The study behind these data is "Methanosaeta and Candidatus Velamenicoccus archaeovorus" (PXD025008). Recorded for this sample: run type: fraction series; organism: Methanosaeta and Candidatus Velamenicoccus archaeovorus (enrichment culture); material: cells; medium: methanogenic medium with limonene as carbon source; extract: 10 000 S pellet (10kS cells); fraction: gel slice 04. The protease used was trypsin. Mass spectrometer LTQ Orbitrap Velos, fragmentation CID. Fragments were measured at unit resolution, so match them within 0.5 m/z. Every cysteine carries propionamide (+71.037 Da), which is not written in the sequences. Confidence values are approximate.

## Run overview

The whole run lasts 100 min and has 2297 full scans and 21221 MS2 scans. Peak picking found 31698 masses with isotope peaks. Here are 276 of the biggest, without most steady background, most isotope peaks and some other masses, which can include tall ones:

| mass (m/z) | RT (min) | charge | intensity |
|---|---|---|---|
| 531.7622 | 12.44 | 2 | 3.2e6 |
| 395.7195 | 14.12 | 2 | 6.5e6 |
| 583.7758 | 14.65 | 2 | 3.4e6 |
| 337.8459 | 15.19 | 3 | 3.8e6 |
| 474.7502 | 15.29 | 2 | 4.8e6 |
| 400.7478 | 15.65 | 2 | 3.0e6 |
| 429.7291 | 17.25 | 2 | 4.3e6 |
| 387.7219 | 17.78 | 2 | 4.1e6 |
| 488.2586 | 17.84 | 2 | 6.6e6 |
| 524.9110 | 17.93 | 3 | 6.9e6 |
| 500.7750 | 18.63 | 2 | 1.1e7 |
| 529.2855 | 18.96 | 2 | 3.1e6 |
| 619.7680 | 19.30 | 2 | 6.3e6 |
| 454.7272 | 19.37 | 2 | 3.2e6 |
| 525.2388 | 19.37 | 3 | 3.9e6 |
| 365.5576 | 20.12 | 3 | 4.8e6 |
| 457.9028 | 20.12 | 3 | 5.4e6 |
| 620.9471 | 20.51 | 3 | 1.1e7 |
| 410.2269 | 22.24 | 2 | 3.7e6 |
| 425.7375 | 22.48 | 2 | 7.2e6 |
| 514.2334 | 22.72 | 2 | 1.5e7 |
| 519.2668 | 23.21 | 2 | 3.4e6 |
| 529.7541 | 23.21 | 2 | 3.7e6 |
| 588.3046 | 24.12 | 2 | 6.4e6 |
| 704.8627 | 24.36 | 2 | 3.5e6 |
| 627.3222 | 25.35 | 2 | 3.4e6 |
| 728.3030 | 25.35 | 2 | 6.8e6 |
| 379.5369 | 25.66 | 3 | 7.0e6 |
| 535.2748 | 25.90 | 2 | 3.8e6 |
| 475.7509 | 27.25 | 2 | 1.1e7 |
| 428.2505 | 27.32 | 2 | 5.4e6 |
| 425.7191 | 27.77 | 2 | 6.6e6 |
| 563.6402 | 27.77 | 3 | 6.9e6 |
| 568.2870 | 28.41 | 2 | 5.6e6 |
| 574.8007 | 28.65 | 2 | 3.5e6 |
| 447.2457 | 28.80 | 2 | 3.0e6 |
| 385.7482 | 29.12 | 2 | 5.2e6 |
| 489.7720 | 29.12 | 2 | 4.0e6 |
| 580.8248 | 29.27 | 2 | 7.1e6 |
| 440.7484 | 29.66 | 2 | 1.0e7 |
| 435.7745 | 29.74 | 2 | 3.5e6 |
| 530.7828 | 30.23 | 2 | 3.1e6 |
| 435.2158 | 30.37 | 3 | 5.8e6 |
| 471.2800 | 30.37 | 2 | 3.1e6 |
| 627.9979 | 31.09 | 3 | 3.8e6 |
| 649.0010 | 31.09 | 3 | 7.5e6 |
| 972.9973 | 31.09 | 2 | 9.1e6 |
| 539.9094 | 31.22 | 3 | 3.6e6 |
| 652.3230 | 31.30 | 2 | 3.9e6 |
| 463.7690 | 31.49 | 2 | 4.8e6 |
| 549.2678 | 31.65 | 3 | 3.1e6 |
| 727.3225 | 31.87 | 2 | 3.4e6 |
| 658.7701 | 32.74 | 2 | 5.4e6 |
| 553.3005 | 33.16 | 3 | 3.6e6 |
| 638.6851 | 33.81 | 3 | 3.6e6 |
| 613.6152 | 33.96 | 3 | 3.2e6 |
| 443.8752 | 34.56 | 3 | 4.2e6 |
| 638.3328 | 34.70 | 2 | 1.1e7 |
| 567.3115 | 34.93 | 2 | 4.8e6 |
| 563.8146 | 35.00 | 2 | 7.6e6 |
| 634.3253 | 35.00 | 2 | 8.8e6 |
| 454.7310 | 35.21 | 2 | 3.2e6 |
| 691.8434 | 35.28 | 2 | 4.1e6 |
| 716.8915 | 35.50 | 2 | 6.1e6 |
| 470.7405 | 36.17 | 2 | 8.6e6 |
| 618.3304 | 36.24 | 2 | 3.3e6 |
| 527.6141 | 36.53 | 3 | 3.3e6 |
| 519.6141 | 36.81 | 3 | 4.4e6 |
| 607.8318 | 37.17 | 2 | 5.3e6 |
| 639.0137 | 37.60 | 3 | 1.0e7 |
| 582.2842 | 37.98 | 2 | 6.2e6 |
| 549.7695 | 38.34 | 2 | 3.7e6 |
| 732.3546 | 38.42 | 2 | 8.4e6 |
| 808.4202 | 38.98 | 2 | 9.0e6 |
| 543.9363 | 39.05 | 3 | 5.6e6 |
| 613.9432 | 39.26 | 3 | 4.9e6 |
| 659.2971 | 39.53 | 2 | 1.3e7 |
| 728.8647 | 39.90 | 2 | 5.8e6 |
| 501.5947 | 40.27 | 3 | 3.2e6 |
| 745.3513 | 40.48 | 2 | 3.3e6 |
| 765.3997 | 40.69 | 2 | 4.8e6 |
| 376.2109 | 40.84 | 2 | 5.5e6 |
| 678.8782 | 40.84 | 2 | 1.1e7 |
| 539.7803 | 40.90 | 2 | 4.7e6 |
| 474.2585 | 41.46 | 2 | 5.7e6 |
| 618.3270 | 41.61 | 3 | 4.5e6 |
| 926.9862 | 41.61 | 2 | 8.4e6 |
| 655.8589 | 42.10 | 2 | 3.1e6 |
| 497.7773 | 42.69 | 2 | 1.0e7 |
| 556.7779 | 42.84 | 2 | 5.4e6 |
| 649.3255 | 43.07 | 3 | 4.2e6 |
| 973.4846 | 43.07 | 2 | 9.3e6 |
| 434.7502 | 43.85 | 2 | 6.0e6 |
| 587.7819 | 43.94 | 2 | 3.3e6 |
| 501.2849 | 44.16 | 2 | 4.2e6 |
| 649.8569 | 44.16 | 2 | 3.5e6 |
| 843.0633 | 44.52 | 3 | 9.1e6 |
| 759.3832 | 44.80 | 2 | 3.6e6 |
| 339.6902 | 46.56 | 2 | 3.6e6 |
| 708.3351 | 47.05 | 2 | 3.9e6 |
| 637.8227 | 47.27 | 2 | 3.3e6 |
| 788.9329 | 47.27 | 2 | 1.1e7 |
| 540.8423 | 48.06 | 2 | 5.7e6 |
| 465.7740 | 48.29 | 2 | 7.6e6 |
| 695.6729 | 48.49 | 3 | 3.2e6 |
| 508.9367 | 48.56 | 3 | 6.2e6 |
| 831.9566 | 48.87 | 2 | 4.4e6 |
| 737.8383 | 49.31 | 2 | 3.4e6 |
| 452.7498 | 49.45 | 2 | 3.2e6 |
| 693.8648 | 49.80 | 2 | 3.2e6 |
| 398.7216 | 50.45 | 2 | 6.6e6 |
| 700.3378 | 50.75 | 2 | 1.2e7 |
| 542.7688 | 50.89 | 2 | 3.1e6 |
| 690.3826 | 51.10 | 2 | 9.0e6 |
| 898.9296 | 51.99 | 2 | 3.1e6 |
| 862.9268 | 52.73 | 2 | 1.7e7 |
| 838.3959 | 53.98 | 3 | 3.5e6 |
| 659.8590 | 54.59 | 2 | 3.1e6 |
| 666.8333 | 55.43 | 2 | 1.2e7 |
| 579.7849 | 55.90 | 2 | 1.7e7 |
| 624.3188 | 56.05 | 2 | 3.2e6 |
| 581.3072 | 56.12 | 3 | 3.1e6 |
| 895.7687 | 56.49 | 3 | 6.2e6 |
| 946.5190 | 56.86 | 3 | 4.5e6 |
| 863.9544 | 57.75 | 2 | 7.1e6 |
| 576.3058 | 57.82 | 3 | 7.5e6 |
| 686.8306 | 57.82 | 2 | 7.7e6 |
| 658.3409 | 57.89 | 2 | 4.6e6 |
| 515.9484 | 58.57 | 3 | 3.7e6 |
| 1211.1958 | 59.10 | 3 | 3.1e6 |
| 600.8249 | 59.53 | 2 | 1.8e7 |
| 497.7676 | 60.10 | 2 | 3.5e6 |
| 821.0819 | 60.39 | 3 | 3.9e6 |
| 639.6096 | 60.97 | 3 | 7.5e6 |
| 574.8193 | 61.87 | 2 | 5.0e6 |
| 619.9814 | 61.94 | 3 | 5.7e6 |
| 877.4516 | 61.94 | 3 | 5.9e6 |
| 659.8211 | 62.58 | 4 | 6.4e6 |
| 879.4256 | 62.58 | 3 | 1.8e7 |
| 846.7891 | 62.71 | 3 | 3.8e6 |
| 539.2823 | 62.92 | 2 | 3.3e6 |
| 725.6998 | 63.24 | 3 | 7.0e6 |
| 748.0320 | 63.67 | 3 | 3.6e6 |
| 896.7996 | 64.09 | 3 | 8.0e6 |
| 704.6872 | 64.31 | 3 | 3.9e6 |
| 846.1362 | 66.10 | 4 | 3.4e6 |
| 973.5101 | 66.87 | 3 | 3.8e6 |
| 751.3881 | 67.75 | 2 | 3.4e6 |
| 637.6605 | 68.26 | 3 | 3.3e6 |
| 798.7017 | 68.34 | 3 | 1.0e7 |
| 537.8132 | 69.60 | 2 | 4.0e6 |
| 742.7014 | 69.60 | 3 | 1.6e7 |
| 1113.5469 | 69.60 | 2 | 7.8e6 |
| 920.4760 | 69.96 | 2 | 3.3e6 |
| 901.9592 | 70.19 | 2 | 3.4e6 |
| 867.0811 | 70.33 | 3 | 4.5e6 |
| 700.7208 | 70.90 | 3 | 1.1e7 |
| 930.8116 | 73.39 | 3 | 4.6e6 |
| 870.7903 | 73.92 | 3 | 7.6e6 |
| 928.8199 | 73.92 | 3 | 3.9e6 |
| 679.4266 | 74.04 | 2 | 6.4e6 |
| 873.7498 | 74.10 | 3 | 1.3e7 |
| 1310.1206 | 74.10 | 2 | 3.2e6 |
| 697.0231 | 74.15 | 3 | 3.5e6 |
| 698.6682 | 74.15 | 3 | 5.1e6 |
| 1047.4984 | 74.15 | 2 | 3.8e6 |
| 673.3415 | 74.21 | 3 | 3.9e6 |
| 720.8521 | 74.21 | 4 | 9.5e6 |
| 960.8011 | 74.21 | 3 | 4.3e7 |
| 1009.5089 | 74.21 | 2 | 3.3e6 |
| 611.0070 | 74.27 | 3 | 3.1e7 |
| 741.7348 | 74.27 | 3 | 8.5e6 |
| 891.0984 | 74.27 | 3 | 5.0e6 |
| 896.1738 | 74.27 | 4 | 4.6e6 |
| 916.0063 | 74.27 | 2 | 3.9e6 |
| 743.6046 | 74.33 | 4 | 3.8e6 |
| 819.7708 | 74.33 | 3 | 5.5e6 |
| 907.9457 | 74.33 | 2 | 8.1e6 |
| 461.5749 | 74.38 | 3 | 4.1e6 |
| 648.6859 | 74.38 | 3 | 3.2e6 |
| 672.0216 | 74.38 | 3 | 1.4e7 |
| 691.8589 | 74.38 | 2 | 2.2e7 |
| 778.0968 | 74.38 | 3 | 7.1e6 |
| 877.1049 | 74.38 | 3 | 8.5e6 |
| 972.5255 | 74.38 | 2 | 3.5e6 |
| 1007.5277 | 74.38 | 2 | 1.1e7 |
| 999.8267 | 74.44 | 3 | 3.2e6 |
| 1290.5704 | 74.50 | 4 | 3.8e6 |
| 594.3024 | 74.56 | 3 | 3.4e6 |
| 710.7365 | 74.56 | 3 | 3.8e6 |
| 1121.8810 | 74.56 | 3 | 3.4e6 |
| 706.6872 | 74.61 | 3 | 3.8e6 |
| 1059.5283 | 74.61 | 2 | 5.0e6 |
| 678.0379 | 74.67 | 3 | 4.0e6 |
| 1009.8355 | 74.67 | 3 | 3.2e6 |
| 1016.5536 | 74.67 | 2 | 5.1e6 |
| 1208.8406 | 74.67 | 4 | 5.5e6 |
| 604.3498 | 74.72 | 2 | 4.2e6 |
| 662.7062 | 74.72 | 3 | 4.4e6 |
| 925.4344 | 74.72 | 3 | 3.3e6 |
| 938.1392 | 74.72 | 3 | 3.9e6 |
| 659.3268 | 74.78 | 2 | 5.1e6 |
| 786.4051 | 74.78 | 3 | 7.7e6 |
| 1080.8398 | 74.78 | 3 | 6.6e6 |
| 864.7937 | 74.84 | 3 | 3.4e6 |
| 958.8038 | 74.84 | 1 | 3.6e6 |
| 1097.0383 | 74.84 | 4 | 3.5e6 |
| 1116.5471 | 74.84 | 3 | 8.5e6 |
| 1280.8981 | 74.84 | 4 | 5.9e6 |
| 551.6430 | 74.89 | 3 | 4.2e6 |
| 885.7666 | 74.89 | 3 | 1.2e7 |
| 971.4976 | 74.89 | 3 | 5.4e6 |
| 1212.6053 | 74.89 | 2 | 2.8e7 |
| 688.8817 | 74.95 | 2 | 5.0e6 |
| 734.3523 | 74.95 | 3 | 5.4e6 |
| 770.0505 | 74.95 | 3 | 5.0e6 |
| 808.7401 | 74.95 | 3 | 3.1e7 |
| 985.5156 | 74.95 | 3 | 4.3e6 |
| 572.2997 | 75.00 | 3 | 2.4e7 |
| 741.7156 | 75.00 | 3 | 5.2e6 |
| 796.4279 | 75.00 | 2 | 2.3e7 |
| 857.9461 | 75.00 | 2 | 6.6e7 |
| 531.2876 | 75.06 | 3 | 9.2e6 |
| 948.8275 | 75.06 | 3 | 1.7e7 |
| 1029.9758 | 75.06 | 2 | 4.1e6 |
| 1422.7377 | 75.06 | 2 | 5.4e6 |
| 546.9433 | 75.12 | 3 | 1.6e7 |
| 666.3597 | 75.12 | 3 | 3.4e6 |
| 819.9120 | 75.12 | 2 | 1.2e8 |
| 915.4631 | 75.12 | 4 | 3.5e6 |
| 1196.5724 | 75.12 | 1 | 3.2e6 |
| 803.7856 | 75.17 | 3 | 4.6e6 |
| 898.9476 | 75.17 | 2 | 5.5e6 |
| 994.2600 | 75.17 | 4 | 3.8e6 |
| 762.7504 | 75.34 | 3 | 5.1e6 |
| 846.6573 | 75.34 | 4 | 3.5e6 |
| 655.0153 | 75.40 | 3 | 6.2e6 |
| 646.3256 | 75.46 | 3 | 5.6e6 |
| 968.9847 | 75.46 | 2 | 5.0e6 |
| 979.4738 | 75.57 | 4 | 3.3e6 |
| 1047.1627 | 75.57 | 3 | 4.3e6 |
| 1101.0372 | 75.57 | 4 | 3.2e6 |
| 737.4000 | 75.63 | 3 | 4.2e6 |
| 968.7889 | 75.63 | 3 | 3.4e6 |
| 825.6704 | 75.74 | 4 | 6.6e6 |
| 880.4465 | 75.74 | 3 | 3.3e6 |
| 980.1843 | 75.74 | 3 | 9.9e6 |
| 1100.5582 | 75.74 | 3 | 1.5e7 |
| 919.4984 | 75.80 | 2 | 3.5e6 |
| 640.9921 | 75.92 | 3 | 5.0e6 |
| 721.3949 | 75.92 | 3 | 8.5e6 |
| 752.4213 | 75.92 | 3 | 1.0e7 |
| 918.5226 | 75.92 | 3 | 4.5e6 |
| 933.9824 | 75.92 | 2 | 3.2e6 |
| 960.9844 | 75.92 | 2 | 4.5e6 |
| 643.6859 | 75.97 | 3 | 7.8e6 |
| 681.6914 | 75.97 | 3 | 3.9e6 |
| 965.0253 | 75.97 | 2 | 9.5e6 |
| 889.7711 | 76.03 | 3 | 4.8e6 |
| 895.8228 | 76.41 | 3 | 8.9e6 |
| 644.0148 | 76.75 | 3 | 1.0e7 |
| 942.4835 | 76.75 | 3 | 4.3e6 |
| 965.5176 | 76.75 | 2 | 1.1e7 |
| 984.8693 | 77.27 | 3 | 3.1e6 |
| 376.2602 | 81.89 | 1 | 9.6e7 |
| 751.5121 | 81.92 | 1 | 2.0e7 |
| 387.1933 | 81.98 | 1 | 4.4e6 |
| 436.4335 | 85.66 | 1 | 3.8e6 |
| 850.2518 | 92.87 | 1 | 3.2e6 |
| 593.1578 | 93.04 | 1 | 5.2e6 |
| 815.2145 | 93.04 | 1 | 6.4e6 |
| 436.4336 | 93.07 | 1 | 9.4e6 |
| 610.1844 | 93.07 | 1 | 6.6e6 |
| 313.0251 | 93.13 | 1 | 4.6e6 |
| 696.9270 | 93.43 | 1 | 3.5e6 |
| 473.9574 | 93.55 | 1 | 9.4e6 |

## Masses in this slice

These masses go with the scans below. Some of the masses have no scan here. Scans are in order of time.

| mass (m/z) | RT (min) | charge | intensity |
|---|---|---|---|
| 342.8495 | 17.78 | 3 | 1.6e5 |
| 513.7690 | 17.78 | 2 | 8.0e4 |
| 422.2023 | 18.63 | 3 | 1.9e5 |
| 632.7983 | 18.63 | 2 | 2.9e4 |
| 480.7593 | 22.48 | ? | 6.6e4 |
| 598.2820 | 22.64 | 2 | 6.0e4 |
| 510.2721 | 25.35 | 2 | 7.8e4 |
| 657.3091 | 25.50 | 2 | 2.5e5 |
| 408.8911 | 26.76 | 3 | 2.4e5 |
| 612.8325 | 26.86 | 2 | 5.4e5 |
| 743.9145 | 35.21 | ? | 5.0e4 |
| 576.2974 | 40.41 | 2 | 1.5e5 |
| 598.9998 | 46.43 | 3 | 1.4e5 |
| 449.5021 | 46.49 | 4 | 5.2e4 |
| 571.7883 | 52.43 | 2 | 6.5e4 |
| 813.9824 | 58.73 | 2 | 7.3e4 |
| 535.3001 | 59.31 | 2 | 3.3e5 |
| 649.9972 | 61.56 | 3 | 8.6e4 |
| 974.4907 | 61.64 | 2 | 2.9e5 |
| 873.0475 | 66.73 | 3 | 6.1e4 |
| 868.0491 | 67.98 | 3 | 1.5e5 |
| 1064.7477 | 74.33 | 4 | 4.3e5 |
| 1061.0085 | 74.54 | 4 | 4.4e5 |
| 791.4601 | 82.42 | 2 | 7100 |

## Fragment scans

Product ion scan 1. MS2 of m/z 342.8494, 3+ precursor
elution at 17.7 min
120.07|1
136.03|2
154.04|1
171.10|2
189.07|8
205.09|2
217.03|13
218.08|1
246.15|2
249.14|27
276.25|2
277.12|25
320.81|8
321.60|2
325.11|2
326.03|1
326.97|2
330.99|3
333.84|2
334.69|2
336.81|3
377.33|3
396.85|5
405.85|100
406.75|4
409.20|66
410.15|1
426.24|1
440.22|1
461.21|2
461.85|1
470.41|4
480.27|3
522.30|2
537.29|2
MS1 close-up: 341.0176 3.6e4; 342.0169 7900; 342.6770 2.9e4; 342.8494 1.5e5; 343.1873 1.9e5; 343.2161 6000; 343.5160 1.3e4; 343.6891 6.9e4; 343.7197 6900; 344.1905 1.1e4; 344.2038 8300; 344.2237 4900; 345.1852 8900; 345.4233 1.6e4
Best match: SEGLTLGHGR
How sure: 99%
Interpreted peaks: 377.33 y7++, 405.85 y8++, 217.03 b2, 409.20 y4-NH3, 522.30 y5-NH3, 396.85 y8-H2O++, 189.07 a2, 320.81 y6++ or b7-H2O++, 410.15 y4-NH3 isotope

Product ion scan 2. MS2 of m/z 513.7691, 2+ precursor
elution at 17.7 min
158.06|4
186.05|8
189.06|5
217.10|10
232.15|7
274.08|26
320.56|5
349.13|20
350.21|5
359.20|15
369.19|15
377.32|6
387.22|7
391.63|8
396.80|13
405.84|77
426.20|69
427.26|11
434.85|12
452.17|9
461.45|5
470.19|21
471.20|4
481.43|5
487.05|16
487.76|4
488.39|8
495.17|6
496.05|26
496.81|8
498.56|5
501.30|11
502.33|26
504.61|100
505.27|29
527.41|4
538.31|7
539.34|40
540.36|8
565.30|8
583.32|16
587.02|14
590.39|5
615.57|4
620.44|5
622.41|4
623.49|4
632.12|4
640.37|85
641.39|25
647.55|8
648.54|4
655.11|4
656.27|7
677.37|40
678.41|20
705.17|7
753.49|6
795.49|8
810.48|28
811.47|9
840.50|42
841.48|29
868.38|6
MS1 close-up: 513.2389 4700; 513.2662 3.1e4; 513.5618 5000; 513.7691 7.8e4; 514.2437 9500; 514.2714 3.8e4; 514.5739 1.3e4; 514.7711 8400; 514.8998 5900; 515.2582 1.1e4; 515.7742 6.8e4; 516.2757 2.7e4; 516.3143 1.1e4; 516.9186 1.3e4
The same neutral mass as scan 1, at another charge and at about the same time. Recurring here: that scan's b2, y7++ and y8++.
Best match: SEGLTLGHGR
How sure: 99%
Interpreted peaks: 232.15 y2, 426.20 y4, 539.34 y5, 640.37 y6, 753.49 y7, 377.32 y7++, 810.48 y8, 405.84 y8++, 217.10 b2, 274.08 b3, 387.22 b4, 795.49 b8, 158.06 y1-NH3, 622.41 y6-H2O, 470.19 b5-H2O, 583.32 b6-H2O, 189.06 a2, 359.20 a4, 369.19 y3 or b4-H2O, 504.61 precursor-H2O++, 427.26 y4 isotope, 471.20 b5-H2O isotope, 540.36 y5 isotope, 641.39 y6 isotope, 811.47 y8 isotope

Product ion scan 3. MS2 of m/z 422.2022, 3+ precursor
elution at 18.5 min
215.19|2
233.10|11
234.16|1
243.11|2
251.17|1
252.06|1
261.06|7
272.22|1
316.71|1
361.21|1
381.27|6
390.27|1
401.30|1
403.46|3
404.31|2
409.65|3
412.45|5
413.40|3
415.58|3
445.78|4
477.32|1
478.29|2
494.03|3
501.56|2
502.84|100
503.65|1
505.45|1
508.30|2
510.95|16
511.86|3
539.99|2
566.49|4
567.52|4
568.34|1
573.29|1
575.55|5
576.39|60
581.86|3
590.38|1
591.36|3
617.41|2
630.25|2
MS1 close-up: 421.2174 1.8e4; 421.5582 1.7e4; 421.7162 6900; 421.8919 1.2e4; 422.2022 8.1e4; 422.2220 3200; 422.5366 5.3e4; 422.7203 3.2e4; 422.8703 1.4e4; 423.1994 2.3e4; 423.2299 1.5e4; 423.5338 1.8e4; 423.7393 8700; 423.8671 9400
Best match: IFNEERDGER
How sure: 99%
Interpreted peaks: 381.27 y6++, 445.78 y7++, 502.84 y8++, 576.39 y9++, 261.06 b2, 233.10 a2

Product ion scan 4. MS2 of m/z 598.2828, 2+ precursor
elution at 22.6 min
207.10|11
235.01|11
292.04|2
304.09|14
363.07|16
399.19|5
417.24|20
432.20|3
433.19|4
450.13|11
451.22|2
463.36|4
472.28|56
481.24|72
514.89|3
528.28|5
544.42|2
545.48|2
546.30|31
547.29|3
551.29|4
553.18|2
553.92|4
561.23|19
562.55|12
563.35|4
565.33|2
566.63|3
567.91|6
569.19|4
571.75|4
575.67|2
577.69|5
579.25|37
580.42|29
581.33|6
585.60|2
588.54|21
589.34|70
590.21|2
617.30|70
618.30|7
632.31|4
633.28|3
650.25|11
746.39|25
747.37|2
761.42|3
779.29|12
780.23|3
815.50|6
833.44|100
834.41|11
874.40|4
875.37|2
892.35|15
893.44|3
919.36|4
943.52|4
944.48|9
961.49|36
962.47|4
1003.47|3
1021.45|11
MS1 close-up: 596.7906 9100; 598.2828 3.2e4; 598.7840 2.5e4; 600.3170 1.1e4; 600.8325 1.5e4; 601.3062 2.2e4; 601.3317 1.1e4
Best match: AYQSEAELER
How sure: 99%
Interpreted peaks: 304.09 y2, 417.24 y3, 546.30 y4, 617.30 y5, 746.39 y6, 833.44 y7, 961.49 y8, 481.24 y8++, 235.01 b2, 363.07 b3, 450.13 b4, 579.25 b5, 650.25 b6, 779.29 b7, 892.35 b8, 1021.45 b9, 399.19 y3-H2O, 528.28 y4-H2O, 943.52 y8-H2O, 944.48 y8-NH3, 472.28 y8-H2O++, 432.20 b4-H2O, 433.19 b4-NH3, 561.23 b5-H2O, 632.31 b6-H2O, 874.40 b8-H2O, 1003.47 b9-H2O, 207.10 a2, 589.34 precursor-H2O++, 451.22 b4 isotope, 547.29 y4 isotope, 618.30 y5 isotope, 747.37 y6 isotope, 780.23 b7 isotope, 834.41 y7 isotope, 893.44 b8 isotope, 962.47 y8 isotope

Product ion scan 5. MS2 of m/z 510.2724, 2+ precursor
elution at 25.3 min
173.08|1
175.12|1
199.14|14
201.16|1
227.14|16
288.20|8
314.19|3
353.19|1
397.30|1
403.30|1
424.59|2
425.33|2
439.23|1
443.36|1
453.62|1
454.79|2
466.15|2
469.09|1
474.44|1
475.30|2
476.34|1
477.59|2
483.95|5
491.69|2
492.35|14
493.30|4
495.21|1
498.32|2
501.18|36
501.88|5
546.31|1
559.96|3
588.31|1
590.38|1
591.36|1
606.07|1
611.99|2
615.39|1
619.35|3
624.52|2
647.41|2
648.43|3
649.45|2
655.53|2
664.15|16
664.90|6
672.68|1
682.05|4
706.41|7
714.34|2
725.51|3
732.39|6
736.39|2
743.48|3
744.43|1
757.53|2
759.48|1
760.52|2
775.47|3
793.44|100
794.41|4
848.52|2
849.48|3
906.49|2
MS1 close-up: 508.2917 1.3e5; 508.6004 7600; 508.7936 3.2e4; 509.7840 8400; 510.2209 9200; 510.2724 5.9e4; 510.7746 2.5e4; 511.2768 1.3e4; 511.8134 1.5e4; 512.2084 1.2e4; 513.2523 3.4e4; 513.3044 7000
Best match: IISSDTDLR
How sure: 99%
Interpreted peaks: 288.20 y2, 619.35 y5, 706.41 y6, 793.44 y7, 906.49 y8, 227.14 b2, 314.19 b3, 732.39 b7, 775.47 y7-H2O, 714.34 b7-H2O, 199.14 a2, 501.18 precursor-H2O++, 794.41 y7 isotope

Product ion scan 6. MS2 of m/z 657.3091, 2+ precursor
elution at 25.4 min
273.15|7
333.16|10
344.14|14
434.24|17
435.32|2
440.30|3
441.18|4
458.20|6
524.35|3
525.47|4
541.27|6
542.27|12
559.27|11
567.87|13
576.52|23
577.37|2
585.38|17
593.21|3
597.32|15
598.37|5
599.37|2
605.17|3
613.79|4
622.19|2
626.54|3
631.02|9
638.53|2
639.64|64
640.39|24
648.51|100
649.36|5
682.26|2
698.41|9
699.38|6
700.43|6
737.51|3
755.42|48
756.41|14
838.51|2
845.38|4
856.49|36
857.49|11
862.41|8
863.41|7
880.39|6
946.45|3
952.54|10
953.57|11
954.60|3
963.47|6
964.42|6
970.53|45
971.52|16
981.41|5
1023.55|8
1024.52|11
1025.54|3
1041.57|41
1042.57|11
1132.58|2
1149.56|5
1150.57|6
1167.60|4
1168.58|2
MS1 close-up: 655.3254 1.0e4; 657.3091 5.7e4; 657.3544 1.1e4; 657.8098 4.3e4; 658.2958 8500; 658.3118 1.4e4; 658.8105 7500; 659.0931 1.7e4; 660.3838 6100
Best match: SGQANTGTYTWK
How sure: 99%
Interpreted peaks: 333.16 y2, 434.24 y3, 597.32 y4, 698.41 y5, 755.42 y6, 856.49 y7, 970.53 y8, 1041.57 y9, 585.38 y10++, 613.79 y11++, 273.15 b3, 344.14 b4, 458.20 b5, 559.27 b6, 880.39 b9, 981.41 b10, 1167.60 b11, 838.51 y7-H2O, 952.54 y8-H2O, 1023.55 y9-H2O, 1024.52 y9-NH3, 576.52 y10-H2O++, 440.30 b5-H2O, 441.18 b5-NH3, 541.27 b6-H2O, 542.27 b6-NH3, 862.41 b9-H2O, 963.47 b10-H2O, 964.42 b10-NH3, 1149.56 b11-H2O, 1150.57 b11-NH3, 648.51 precursor-H2O++, 435.32 y3 isotope, 756.41 y6 isotope, 857.49 y7 isotope, 971.52 y8 isotope, 1025.54 y9-NH3 isotope, 1042.57 y9 isotope, 1168.58 b11 isotope

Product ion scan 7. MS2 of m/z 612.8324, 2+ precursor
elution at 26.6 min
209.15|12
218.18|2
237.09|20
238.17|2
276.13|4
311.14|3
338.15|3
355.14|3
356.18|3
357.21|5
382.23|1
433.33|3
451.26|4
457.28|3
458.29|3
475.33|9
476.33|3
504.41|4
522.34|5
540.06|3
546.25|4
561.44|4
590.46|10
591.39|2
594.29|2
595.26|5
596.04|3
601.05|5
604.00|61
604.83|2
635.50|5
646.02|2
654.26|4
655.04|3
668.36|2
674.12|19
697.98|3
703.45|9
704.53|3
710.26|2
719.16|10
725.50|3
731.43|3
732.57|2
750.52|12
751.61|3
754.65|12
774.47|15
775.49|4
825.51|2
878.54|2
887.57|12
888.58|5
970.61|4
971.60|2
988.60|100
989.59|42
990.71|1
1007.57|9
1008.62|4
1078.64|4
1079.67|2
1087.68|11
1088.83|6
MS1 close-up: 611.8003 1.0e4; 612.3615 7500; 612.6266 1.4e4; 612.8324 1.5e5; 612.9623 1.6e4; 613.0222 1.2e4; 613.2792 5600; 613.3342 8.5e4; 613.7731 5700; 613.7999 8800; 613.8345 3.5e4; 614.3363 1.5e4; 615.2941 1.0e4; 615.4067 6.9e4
Best match: HVTLALDQEAK
How sure: 99%
Interpreted peaks: 218.18 y2, 475.33 y4, 590.46 y5, 703.45 y6, 774.47 y7, 887.57 y8, 988.60 y9, 1087.68 y10, 237.09 b2, 338.15 b3, 451.26 b4, 522.34 b5, 635.50 b6, 750.52 b7, 878.54 b8, 1007.57 b9, 1078.64 b10, 457.28 y4-H2O, 458.29 y4-NH3, 970.61 y9-H2O, 433.33 b4-H2O, 504.41 b5-H2O, 209.15 a2, 604.00 precursor-H2O++, 476.33 y4 isotope, 591.39 y5 isotope, 704.53 y6 isotope, 751.61 b7 isotope, 775.49 y7 isotope, 888.58 y8 isotope, 989.59 y9 isotope, 1008.62 b9 isotope, 1079.67 b10 isotope, 1088.83 y10 isotope

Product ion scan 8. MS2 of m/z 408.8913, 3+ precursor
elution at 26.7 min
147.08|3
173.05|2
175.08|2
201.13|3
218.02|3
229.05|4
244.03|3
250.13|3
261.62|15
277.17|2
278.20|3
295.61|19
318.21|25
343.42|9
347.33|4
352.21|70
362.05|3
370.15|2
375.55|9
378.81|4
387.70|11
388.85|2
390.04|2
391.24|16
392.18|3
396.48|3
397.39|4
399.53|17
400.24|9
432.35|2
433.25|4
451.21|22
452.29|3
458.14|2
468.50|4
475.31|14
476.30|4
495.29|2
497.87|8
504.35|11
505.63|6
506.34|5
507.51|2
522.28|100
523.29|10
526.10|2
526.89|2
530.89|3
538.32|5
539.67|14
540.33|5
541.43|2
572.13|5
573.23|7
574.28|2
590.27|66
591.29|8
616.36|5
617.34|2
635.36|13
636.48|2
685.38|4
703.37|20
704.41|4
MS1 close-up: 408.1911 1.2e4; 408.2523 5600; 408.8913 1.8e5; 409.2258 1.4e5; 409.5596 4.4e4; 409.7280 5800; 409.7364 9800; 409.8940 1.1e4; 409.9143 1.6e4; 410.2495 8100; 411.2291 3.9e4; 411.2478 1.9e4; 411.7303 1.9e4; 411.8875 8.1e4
The same neutral mass as scan 7, at another charge and at about the same time. The peaks in common include scan 7's b4, b5, b6, y4, y5 and y6.
Best match: HVTLALDQEAK
How sure: 99%
Interpreted peaks: 147.08 y1, 475.31 y4, 590.27 y5, 295.61 y5++, 703.37 y6, 352.21 y6++, 387.70 y7++, 451.21 b4, 522.28 b5, 261.62 b5++, 635.36 b6, 318.21 b6++, 375.55 b7++, 504.35 b9++, 539.67 b10++, 201.13 y2-NH3, 433.25 b4-H2O, 452.29 b4 isotope, 476.30 y4 isotope, 523.29 b5 isotope, 591.29 y5 isotope, 636.48 b6 isotope, 704.41 y6 isotope

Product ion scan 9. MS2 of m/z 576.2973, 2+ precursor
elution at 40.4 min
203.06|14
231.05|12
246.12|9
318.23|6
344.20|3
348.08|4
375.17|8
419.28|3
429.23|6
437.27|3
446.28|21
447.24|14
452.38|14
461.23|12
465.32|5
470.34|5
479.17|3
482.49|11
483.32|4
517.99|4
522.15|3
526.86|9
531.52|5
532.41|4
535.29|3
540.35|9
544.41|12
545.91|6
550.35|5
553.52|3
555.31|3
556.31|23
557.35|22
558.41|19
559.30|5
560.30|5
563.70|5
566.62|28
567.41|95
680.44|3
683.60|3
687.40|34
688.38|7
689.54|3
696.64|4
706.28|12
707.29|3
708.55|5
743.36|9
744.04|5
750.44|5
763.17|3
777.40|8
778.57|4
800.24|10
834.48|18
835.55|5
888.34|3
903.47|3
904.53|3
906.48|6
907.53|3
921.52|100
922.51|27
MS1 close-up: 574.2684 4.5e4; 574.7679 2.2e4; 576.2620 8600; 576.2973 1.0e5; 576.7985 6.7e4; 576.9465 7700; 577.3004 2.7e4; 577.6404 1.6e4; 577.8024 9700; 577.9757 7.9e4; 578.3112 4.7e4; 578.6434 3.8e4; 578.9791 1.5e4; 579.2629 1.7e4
Best match: VMSFIQAEAR
How sure: 99%
Interpreted peaks: 246.12 y2, 375.17 y3, 446.28 y4, 687.40 y6, 344.20 y6++, 834.48 y7, 921.52 y8, 461.23 y8++, 526.86 y9++, 231.05 b2, 318.23 b3, 465.32 b4, 706.28 b6, 777.40 b7, 906.48 b8, 429.23 y4-NH3, 556.31 y5-H2O, 903.47 y8-H2O, 452.38 y8-H2O++, 560.30 b5-H2O, 888.34 b8-H2O, 203.06 a2, 437.27 a4, 550.35 a5, 567.41 precursor-H2O++, 707.29 b6 isotope, 778.57 b7 isotope, 835.55 y7 isotope, 907.53 b8 isotope, 922.51 y8 isotope

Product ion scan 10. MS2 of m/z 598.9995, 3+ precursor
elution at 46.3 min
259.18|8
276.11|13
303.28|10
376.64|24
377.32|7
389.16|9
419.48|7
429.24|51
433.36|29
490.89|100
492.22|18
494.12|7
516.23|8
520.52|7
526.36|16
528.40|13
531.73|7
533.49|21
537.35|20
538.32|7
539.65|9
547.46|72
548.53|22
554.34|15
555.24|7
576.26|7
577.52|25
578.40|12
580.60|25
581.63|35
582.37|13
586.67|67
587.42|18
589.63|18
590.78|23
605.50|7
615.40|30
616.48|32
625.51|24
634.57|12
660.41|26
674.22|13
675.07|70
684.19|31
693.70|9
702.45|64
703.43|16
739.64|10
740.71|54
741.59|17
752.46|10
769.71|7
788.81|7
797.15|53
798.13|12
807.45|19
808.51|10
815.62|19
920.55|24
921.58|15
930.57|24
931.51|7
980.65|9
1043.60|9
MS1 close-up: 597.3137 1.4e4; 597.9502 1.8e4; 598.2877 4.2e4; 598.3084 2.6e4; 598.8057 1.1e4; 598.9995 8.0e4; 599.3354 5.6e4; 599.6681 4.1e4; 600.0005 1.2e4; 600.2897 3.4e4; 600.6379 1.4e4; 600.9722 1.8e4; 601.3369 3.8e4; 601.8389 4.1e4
Best match: TRPHIFLDLSSVPQGK
How sure: 99%
Interpreted peaks: 429.24 y4, 528.40 y5, 615.40 y6, 702.45 y7, 815.62 y8, 930.57 y9, 1043.60 y10, 769.71 y14++, 605.50 b5, 303.28 b5++, 752.46 b6, 433.36 b7++, 980.65 b8, 490.89 b8++, 547.46 b9++, 634.57 b11++, 684.19 b12++, 625.51 b11-H2O++, 675.07 b12-H2O++, 703.43 y7 isotope, 931.51 y9 isotope

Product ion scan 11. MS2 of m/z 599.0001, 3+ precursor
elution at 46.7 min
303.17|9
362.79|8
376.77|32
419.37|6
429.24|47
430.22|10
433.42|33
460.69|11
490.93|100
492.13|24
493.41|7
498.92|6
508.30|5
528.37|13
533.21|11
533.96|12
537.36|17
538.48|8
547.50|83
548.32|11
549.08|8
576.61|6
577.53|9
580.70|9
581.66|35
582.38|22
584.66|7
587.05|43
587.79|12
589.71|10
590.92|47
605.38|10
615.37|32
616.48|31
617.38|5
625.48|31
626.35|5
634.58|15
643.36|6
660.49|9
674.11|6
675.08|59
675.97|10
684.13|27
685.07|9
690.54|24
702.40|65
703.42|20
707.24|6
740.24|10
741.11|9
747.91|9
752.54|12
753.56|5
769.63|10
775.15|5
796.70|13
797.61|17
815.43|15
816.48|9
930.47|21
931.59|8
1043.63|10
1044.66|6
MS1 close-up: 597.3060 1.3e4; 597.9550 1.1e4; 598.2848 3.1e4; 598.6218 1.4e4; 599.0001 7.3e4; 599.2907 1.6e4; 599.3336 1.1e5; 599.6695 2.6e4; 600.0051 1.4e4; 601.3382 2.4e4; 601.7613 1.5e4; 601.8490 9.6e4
Same precursor as scan 10 and at about the same time. Shared peaks include that scan's y4, y5, y6, y7, y8, y9, y10 and y14++.
Best match: TRPHIFLDLSSVPQGK
How sure: 99%
Interpreted peaks: 429.24 y4, 528.37 y5, 615.37 y6, 702.40 y7, 815.43 y8, 930.47 y9, 1043.63 y10, 769.63 y14++, 605.38 b5, 303.17 b5++, 752.54 b6, 376.77 b6++, 433.42 b7++, 490.93 b8++, 547.50 b9++, 590.92 b10++, 634.58 b11++, 684.13 b12++, 796.70 b14++, 643.36 y12-H2O++, 625.48 b11-H2O++, 675.08 b12-H2O++, 430.22 y4 isotope, 703.42 y7 isotope, 753.56 b6 isotope, 816.48 y8 isotope, 931.59 y9 isotope, 1044.66 y10 isotope

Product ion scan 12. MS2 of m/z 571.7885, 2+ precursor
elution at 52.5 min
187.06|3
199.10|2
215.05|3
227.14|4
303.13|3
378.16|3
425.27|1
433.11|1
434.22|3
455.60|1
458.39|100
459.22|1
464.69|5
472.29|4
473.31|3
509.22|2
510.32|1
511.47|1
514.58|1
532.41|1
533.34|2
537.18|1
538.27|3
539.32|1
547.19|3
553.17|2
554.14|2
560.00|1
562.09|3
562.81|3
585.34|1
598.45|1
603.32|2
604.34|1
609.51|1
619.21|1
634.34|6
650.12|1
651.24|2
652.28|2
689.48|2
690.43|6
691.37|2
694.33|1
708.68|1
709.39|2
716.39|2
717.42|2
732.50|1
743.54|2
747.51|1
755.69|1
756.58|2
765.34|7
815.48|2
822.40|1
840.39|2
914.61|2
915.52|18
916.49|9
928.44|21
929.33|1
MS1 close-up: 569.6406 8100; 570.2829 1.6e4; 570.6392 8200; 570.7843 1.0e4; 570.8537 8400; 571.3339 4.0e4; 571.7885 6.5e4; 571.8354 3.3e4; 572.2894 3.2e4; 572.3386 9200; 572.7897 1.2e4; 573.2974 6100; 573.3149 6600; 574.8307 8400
Best match: TLYMSLMGAR
How sure: 99%
Interpreted peaks: 303.13 y3, 434.22 y4, 547.19 y5, 634.34 y6, 765.34 y7, 928.44 y8, 464.69 y8++, 215.05 b2, 378.16 b3, 187.06 a2, 562.81 precursor-H2O++, 929.33 y8 isotope

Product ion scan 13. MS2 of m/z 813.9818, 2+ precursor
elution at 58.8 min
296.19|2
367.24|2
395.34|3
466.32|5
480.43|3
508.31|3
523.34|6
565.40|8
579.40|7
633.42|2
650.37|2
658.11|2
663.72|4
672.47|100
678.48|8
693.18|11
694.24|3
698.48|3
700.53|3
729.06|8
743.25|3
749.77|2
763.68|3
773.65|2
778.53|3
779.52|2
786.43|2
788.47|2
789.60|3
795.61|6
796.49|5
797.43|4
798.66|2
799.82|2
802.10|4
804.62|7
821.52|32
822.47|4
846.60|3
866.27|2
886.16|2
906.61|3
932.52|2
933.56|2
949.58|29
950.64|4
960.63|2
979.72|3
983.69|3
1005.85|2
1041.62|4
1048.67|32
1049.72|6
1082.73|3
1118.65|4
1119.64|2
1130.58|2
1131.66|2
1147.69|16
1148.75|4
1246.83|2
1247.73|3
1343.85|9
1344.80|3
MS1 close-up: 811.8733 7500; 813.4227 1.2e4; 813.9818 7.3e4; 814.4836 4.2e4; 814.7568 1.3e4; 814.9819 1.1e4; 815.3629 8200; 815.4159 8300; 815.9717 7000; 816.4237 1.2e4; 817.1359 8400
Best match: LGIPVVVQPSSVIYR
How sure: 99%
Interpreted peaks: 821.52 y7, 949.58 y8, 1048.67 y9, 1147.69 y10, 1246.83 y11, 1343.85 y12, 672.47 y12++, 729.06 y13++, 480.43 b5, 579.40 b6, 678.48 b7, 932.52 y8-NH3, 788.47 b8-H2O, 789.60 b8-NH3, 822.47 y7 isotope, 950.64 y8 isotope, 1344.80 y12 isotope

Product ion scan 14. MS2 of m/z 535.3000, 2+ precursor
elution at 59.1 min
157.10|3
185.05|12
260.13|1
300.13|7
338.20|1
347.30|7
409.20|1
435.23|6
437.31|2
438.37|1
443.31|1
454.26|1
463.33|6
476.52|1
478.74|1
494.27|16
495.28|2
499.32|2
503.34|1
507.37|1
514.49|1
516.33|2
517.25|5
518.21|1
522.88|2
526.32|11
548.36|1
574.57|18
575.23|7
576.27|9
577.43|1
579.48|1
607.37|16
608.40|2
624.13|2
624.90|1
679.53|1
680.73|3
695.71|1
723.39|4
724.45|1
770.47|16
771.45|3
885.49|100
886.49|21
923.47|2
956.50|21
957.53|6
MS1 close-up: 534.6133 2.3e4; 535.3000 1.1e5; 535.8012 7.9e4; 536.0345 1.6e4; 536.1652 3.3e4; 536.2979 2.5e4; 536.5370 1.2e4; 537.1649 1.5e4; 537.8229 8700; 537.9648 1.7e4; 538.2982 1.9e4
Best match: IADYLFSLK
How sure: 99%
Interpreted peaks: 347.30 y3, 494.27 y4, 607.37 y5, 770.47 y6, 885.49 y7, 956.50 y8, 185.05 b2, 300.13 b3, 463.33 b4, 576.27 b5, 723.39 b6, 923.47 b8, 157.10 a2, 435.23 a4, 526.32 precursor-H2O++, 495.28 y4 isotope, 577.43 b5 isotope, 608.40 y5 isotope, 724.45 b6 isotope, 771.45 y6 isotope, 886.49 y7 isotope, 957.53 y8 isotope

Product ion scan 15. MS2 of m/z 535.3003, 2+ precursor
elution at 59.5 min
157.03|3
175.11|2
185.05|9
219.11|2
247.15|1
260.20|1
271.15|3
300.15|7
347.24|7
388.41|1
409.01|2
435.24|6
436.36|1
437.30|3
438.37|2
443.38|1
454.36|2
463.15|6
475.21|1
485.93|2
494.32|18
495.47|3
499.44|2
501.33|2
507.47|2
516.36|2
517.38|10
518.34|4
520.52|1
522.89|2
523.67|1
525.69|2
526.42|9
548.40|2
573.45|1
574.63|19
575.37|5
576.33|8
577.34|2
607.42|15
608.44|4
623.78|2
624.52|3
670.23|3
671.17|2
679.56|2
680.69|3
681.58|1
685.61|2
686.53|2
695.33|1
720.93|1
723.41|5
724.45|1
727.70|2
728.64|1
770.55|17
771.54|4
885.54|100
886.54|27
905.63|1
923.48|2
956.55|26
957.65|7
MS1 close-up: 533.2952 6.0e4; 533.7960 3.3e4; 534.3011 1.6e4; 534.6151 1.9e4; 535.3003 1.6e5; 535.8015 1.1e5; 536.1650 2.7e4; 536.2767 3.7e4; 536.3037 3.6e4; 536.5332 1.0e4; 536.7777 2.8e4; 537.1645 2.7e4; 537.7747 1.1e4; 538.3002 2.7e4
Same precursor as scan 14 and at about the same time. The peaks in common include that scan's b5, b6, y3, y4, y5, y6, y7 and y8.
Best match: IADYLFSLK
How sure: 99%
Interpreted peaks: 347.24 y3, 494.32 y4, 607.42 y5, 770.55 y6, 885.54 y7, 956.55 y8, 185.05 b2, 300.15 b3, 463.15 b4, 576.33 b5, 723.41 b6, 435.24 a4, 548.40 a5, 526.42 precursor-H2O++, 495.47 y4 isotope, 577.34 b5 isotope, 608.44 y5 isotope, 724.45 b6 isotope, 771.54 y6 isotope, 886.54 y7 isotope, 957.65 y8 isotope

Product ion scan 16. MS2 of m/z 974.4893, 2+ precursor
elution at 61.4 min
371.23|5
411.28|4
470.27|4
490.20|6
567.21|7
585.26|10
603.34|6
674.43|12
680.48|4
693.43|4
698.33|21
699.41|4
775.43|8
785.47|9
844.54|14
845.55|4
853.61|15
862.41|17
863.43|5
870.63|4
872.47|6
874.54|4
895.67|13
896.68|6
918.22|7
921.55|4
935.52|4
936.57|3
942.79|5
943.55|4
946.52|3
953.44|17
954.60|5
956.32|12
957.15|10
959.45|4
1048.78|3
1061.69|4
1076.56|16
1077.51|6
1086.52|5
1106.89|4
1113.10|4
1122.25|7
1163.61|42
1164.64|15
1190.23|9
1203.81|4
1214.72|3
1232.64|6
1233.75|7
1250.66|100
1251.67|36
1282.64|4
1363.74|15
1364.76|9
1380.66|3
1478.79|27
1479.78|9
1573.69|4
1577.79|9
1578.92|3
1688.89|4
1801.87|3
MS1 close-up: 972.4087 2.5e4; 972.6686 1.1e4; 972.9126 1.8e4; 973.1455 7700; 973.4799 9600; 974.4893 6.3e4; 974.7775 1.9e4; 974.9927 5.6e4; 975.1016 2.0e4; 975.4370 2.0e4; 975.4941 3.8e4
Best match: LEQVDISSVDSTALDDLK
How sure: 99%
Interpreted peaks: 490.20 y4, 603.34 y5, 674.43 y6, 775.43 y7, 862.41 y8, 1076.56 y10, 1163.61 y11, 1250.66 y12, 1363.74 y13, 1478.79 y14, 1577.79 y15, 853.61 y16++, 918.22 y17++, 371.23 b3, 470.27 b4, 585.26 b5, 698.33 b6, 785.47 b7, 872.47 b8, 1086.52 b10, 1573.69 b15, 1801.87 b17, 959.45 y9-H2O, 1232.64 y12-H2O, 567.21 b5-H2O, 680.48 b6-H2O, 953.44 b9-H2O, 699.41 b6 isotope, 863.43 y8 isotope, 1077.51 y10 isotope, 1164.64 y11 isotope, 1251.67 y12 isotope, 1364.76 y13 isotope, 1479.78 y14 isotope, 1578.92 y15 isotope

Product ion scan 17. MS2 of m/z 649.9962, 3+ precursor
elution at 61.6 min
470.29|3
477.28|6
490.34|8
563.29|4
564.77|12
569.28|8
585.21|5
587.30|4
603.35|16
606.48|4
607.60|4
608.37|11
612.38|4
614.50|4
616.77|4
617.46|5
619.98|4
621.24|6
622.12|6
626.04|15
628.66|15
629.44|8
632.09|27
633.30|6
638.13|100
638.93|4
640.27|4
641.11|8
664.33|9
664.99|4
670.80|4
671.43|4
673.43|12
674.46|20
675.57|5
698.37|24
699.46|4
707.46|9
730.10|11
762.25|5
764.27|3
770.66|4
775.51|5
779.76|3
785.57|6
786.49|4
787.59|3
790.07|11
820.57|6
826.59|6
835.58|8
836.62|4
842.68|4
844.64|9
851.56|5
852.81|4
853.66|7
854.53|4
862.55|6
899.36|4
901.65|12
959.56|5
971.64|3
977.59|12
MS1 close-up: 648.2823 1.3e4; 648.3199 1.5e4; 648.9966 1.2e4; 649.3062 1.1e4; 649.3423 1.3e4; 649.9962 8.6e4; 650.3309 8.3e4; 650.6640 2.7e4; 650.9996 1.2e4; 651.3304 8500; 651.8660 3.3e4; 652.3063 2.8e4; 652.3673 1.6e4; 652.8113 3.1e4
The same neutral mass as scan 16, in a different charge state and at about the same time. The peaks in common include that scan's b4, b6, b7, y4, y5, y6, y7 and y8.
Best match: LEQVDISSVDSTALDDLK
How sure: 99%
Interpreted peaks: 490.34 y4, 603.35 y5, 674.46 y6, 775.51 y7, 862.55 y8, 977.59 y9, 626.04 y12++, 470.29 b4, 698.37 b6, 785.57 b7, 971.64 b9, 638.13 b12++, 730.10 b14++, 901.65 b17++, 664.33 b13-H2O++, 673.43 b13++ or y13-H2O++, 675.57 y6 isotope, 699.46 b6 isotope

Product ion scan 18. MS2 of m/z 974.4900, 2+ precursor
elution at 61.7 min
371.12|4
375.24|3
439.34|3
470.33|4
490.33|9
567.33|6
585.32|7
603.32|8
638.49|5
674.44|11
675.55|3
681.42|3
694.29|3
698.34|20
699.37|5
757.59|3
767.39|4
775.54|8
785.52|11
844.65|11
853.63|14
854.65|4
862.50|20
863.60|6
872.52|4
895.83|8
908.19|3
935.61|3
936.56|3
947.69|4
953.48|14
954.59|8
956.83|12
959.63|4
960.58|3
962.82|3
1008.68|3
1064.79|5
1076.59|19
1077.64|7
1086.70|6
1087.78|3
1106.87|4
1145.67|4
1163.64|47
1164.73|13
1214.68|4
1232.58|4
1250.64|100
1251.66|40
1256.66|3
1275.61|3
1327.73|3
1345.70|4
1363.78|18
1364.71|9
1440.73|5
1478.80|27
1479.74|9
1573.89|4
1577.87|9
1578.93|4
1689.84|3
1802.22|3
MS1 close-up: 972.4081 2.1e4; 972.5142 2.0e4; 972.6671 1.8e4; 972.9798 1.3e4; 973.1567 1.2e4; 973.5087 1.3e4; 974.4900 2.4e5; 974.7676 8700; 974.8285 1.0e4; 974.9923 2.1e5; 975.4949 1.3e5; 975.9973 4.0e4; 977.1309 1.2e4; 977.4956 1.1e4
The same neutral mass as scan 17, in a different charge state and at about the same time. Recurring here: scan 17's b4, b6, b7, y4, y5, y6, y7 and y8.
Best match: LEQVDISSVDSTALDDLK
How sure: 99%
Interpreted peaks: 375.24 y3, 490.33 y4, 603.32 y5, 674.44 y6, 775.54 y7, 862.50 y8, 1076.59 y10, 1163.64 y11, 1250.64 y12, 1363.78 y13, 1478.80 y14, 1577.87 y15, 853.63 y16++, 371.12 b3, 470.33 b4, 585.32 b5, 698.34 b6, 785.52 b7, 872.52 b8, 1086.70 b10, 1573.89 b15, 959.63 y9-H2O, 1232.58 y12-H2O, 567.33 b5-H2O, 681.42 b6-NH3, 767.39 b7-H2O, 953.48 b9-H2O, 1256.66 b12-H2O, 1327.73 b13-H2O, 1440.73 b14-H2O, 675.55 y6 isotope, 699.37 b6 isotope, 863.60 y8 isotope, 954.59 b9-H2O isotope, 1077.64 y10 isotope, 1087.78 b10 isotope, 1164.73 y11 isotope, 1251.66 y12 isotope, 1364.71 y13 isotope, 1479.74 y14 isotope, 1578.93 y15 isotope

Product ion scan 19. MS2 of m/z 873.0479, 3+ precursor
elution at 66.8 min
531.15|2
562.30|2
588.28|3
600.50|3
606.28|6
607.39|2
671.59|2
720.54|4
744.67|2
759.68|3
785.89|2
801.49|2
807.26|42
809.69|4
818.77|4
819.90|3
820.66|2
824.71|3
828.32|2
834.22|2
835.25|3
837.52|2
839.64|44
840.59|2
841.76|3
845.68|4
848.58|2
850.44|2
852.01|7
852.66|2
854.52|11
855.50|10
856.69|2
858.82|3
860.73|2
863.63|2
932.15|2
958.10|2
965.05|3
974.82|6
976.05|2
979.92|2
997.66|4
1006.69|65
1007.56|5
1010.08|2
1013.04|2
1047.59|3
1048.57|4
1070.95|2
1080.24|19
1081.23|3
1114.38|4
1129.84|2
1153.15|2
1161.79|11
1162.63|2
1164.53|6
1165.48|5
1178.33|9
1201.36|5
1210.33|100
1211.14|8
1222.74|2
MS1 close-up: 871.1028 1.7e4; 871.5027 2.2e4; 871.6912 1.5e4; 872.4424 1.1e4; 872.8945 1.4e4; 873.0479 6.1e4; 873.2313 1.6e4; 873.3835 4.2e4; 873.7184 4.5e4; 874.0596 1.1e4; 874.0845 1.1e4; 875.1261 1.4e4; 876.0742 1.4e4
Best match: TPPYFPYLSGFTAQDDQHM[+15.9949]DDR
How sure: 90%
Interpreted peaks: 958.10 y16++, 1006.69 y17++, 1080.24 y18++, 1161.79 y19++, 1210.33 y20++, 807.26 y20+++, 839.64 y21+++, 606.28 b5, 1164.53 b20++, 607.39 b5 isotope

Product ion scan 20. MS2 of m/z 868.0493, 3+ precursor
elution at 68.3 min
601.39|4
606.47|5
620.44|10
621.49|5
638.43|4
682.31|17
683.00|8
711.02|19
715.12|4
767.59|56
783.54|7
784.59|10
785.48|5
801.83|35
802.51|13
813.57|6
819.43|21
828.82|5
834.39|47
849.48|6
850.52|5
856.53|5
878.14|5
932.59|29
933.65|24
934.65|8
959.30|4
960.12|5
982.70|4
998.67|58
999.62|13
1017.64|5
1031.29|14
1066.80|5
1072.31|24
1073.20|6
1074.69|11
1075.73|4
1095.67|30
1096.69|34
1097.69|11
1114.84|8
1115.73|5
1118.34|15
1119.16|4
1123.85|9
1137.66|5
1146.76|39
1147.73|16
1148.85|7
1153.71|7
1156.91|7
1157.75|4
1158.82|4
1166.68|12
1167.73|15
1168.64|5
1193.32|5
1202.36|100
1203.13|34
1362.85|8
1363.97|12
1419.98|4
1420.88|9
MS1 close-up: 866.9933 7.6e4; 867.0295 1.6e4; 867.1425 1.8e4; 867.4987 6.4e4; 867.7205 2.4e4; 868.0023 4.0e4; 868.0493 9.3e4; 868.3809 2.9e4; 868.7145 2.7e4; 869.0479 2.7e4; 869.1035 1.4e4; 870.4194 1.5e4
Best match: TPPYFPYLSGFTAQDDQHMDDR picked at isotope +1
How sure: 55%
Interpreted peaks: 1031.29 y8, 998.67 y17++, 1072.31 y18++, 1153.71 y19++, 1202.36 y20++, 801.83 y20+++, 606.47 b5, 834.39 y21+++ or b15-H2O++

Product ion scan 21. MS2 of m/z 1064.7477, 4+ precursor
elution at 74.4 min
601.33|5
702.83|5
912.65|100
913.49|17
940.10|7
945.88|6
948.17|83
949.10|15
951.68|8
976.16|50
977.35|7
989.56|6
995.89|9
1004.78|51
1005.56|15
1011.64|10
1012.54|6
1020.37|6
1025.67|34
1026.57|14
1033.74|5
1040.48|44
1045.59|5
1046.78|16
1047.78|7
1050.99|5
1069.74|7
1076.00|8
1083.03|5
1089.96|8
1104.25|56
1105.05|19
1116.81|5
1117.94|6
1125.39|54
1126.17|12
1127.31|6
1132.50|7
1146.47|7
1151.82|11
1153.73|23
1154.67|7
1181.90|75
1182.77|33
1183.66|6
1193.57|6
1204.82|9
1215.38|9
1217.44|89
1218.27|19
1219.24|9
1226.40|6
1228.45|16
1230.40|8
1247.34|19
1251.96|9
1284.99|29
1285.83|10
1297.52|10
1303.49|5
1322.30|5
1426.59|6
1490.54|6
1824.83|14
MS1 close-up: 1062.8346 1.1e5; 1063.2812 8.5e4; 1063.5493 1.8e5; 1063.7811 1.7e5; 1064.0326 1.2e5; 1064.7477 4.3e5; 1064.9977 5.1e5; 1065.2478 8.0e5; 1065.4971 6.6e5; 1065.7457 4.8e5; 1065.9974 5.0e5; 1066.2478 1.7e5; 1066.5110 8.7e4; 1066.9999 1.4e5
Best match: AMLVAEDQAM[+15.9949]DKEELMEVAGALAPAEEEAKMEYAAVEEK
How sure: 35%
Could also be: AMLVAEDQAMDKEELM[+15.9949]EVAGALAPAEEEAKMEYAAVEEK, probability 30%; AM[+15.9949]LVAEDQAMDKEELMEVAGALAPAEEEAKMEYAAVEEK, probability 25%
The peaks do not settle the modification site.
Interpreted peaks, assuming the first: 1069.74 y9, 912.65 y16++, 948.17 y17++, 1004.78 y18++, 1040.48 y19++, 1104.25 y21++, 1153.73 y22++, 976.16 b17++, 1025.67 b18++, 1089.96 b20++, 1125.39 b21++, 1181.90 b22++, 1217.44 b23++, 1284.99 b36+++

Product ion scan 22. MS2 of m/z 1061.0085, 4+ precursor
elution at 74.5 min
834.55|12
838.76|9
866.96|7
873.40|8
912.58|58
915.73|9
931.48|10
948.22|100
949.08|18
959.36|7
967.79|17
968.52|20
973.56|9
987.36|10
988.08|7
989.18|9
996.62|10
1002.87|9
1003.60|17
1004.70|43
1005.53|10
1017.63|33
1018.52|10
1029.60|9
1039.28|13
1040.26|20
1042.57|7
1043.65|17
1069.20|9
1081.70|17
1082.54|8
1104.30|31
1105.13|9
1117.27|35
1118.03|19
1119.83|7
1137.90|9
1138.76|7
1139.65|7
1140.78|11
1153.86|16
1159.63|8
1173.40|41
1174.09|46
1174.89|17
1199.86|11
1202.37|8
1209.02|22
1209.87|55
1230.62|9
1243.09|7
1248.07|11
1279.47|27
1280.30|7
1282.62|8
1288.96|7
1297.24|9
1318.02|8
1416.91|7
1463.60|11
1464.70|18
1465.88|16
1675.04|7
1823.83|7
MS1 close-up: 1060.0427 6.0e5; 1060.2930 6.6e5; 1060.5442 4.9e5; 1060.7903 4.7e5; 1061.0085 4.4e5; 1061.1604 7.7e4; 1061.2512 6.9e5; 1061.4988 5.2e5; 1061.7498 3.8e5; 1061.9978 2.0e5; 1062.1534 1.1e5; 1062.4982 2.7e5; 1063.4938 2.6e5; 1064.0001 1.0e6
Best match: AMLVAEDQAMDKEELMEVAGALAPAEEEAKMEYAAVEEK picked at isotope +1
How sure: 60%
Interpreted peaks: 1823.83 y16, 912.58 y16++, 948.22 y17++, 1004.70 y18++, 1040.26 y19++, 1104.30 y21++, 1153.86 y22++, 1017.63 b18++, 1081.70 b20++, 1117.27 b21++, 1173.40 b22++, 1279.47 b36+++, 1042.57 b10-H2O, 1209.02 b23++ or y23-H2O++

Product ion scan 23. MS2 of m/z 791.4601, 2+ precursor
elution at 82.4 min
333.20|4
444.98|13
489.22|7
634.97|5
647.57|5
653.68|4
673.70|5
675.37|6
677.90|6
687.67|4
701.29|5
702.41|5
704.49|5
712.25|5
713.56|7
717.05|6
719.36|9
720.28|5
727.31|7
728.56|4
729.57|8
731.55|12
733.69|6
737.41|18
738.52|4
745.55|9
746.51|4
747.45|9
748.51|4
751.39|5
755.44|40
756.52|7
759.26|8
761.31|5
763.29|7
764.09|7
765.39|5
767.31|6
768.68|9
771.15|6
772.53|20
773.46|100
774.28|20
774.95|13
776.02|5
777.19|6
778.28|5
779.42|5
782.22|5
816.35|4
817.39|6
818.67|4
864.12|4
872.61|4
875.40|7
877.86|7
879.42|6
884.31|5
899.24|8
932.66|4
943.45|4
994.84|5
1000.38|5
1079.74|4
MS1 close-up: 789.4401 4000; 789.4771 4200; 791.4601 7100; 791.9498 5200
Best match: not identified

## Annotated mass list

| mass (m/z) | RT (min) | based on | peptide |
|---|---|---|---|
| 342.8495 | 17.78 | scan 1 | SEGLTLGHGR |
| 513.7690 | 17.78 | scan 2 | SEGLTLGHGR |
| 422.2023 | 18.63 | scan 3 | IFNEERDGER |
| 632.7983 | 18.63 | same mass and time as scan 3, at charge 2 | IFNEERDGER |
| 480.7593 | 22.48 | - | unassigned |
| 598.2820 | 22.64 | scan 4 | AYQSEAELER |
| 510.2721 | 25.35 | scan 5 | IISSDTDLR |
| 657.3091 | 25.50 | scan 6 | SGQANTGTYTWK |
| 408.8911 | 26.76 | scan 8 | HVTLALDQEAK |
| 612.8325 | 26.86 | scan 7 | HVTLALDQEAK |
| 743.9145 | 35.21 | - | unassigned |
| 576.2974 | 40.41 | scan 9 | VMSFIQAEAR |
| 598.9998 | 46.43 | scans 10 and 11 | TRPHIFLDLSSVPQGK |
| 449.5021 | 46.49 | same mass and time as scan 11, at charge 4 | TRPHIFLDLSSVPQGK |
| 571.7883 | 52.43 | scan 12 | TLYMSLMGAR |
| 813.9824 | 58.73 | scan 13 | LGIPVVVQPSSVIYR |
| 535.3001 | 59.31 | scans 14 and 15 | IADYLFSLK |
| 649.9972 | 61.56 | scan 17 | LEQVDISSVDSTALDDLK |
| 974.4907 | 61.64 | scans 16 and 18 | LEQVDISSVDSTALDDLK |
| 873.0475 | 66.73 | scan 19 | TPPYFPYLSGFTAQDDQHM[+15.9949]DDR |
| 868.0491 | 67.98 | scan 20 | TPPYFPYLSGFTAQDDQHMDDR picked at isotope +1 (uncertain) |
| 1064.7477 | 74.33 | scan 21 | AMLVAEDQAM[+15.9949]DKEELMEVAGALAPAEEEAKMEYAAVEEK (site uncertain) |
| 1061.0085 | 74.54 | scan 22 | AMLVAEDQAMDKEELMEVAGALAPAEEEAKMEYAAVEEK picked at isotope +1 (uncertain) |
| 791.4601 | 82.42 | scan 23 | unassigned |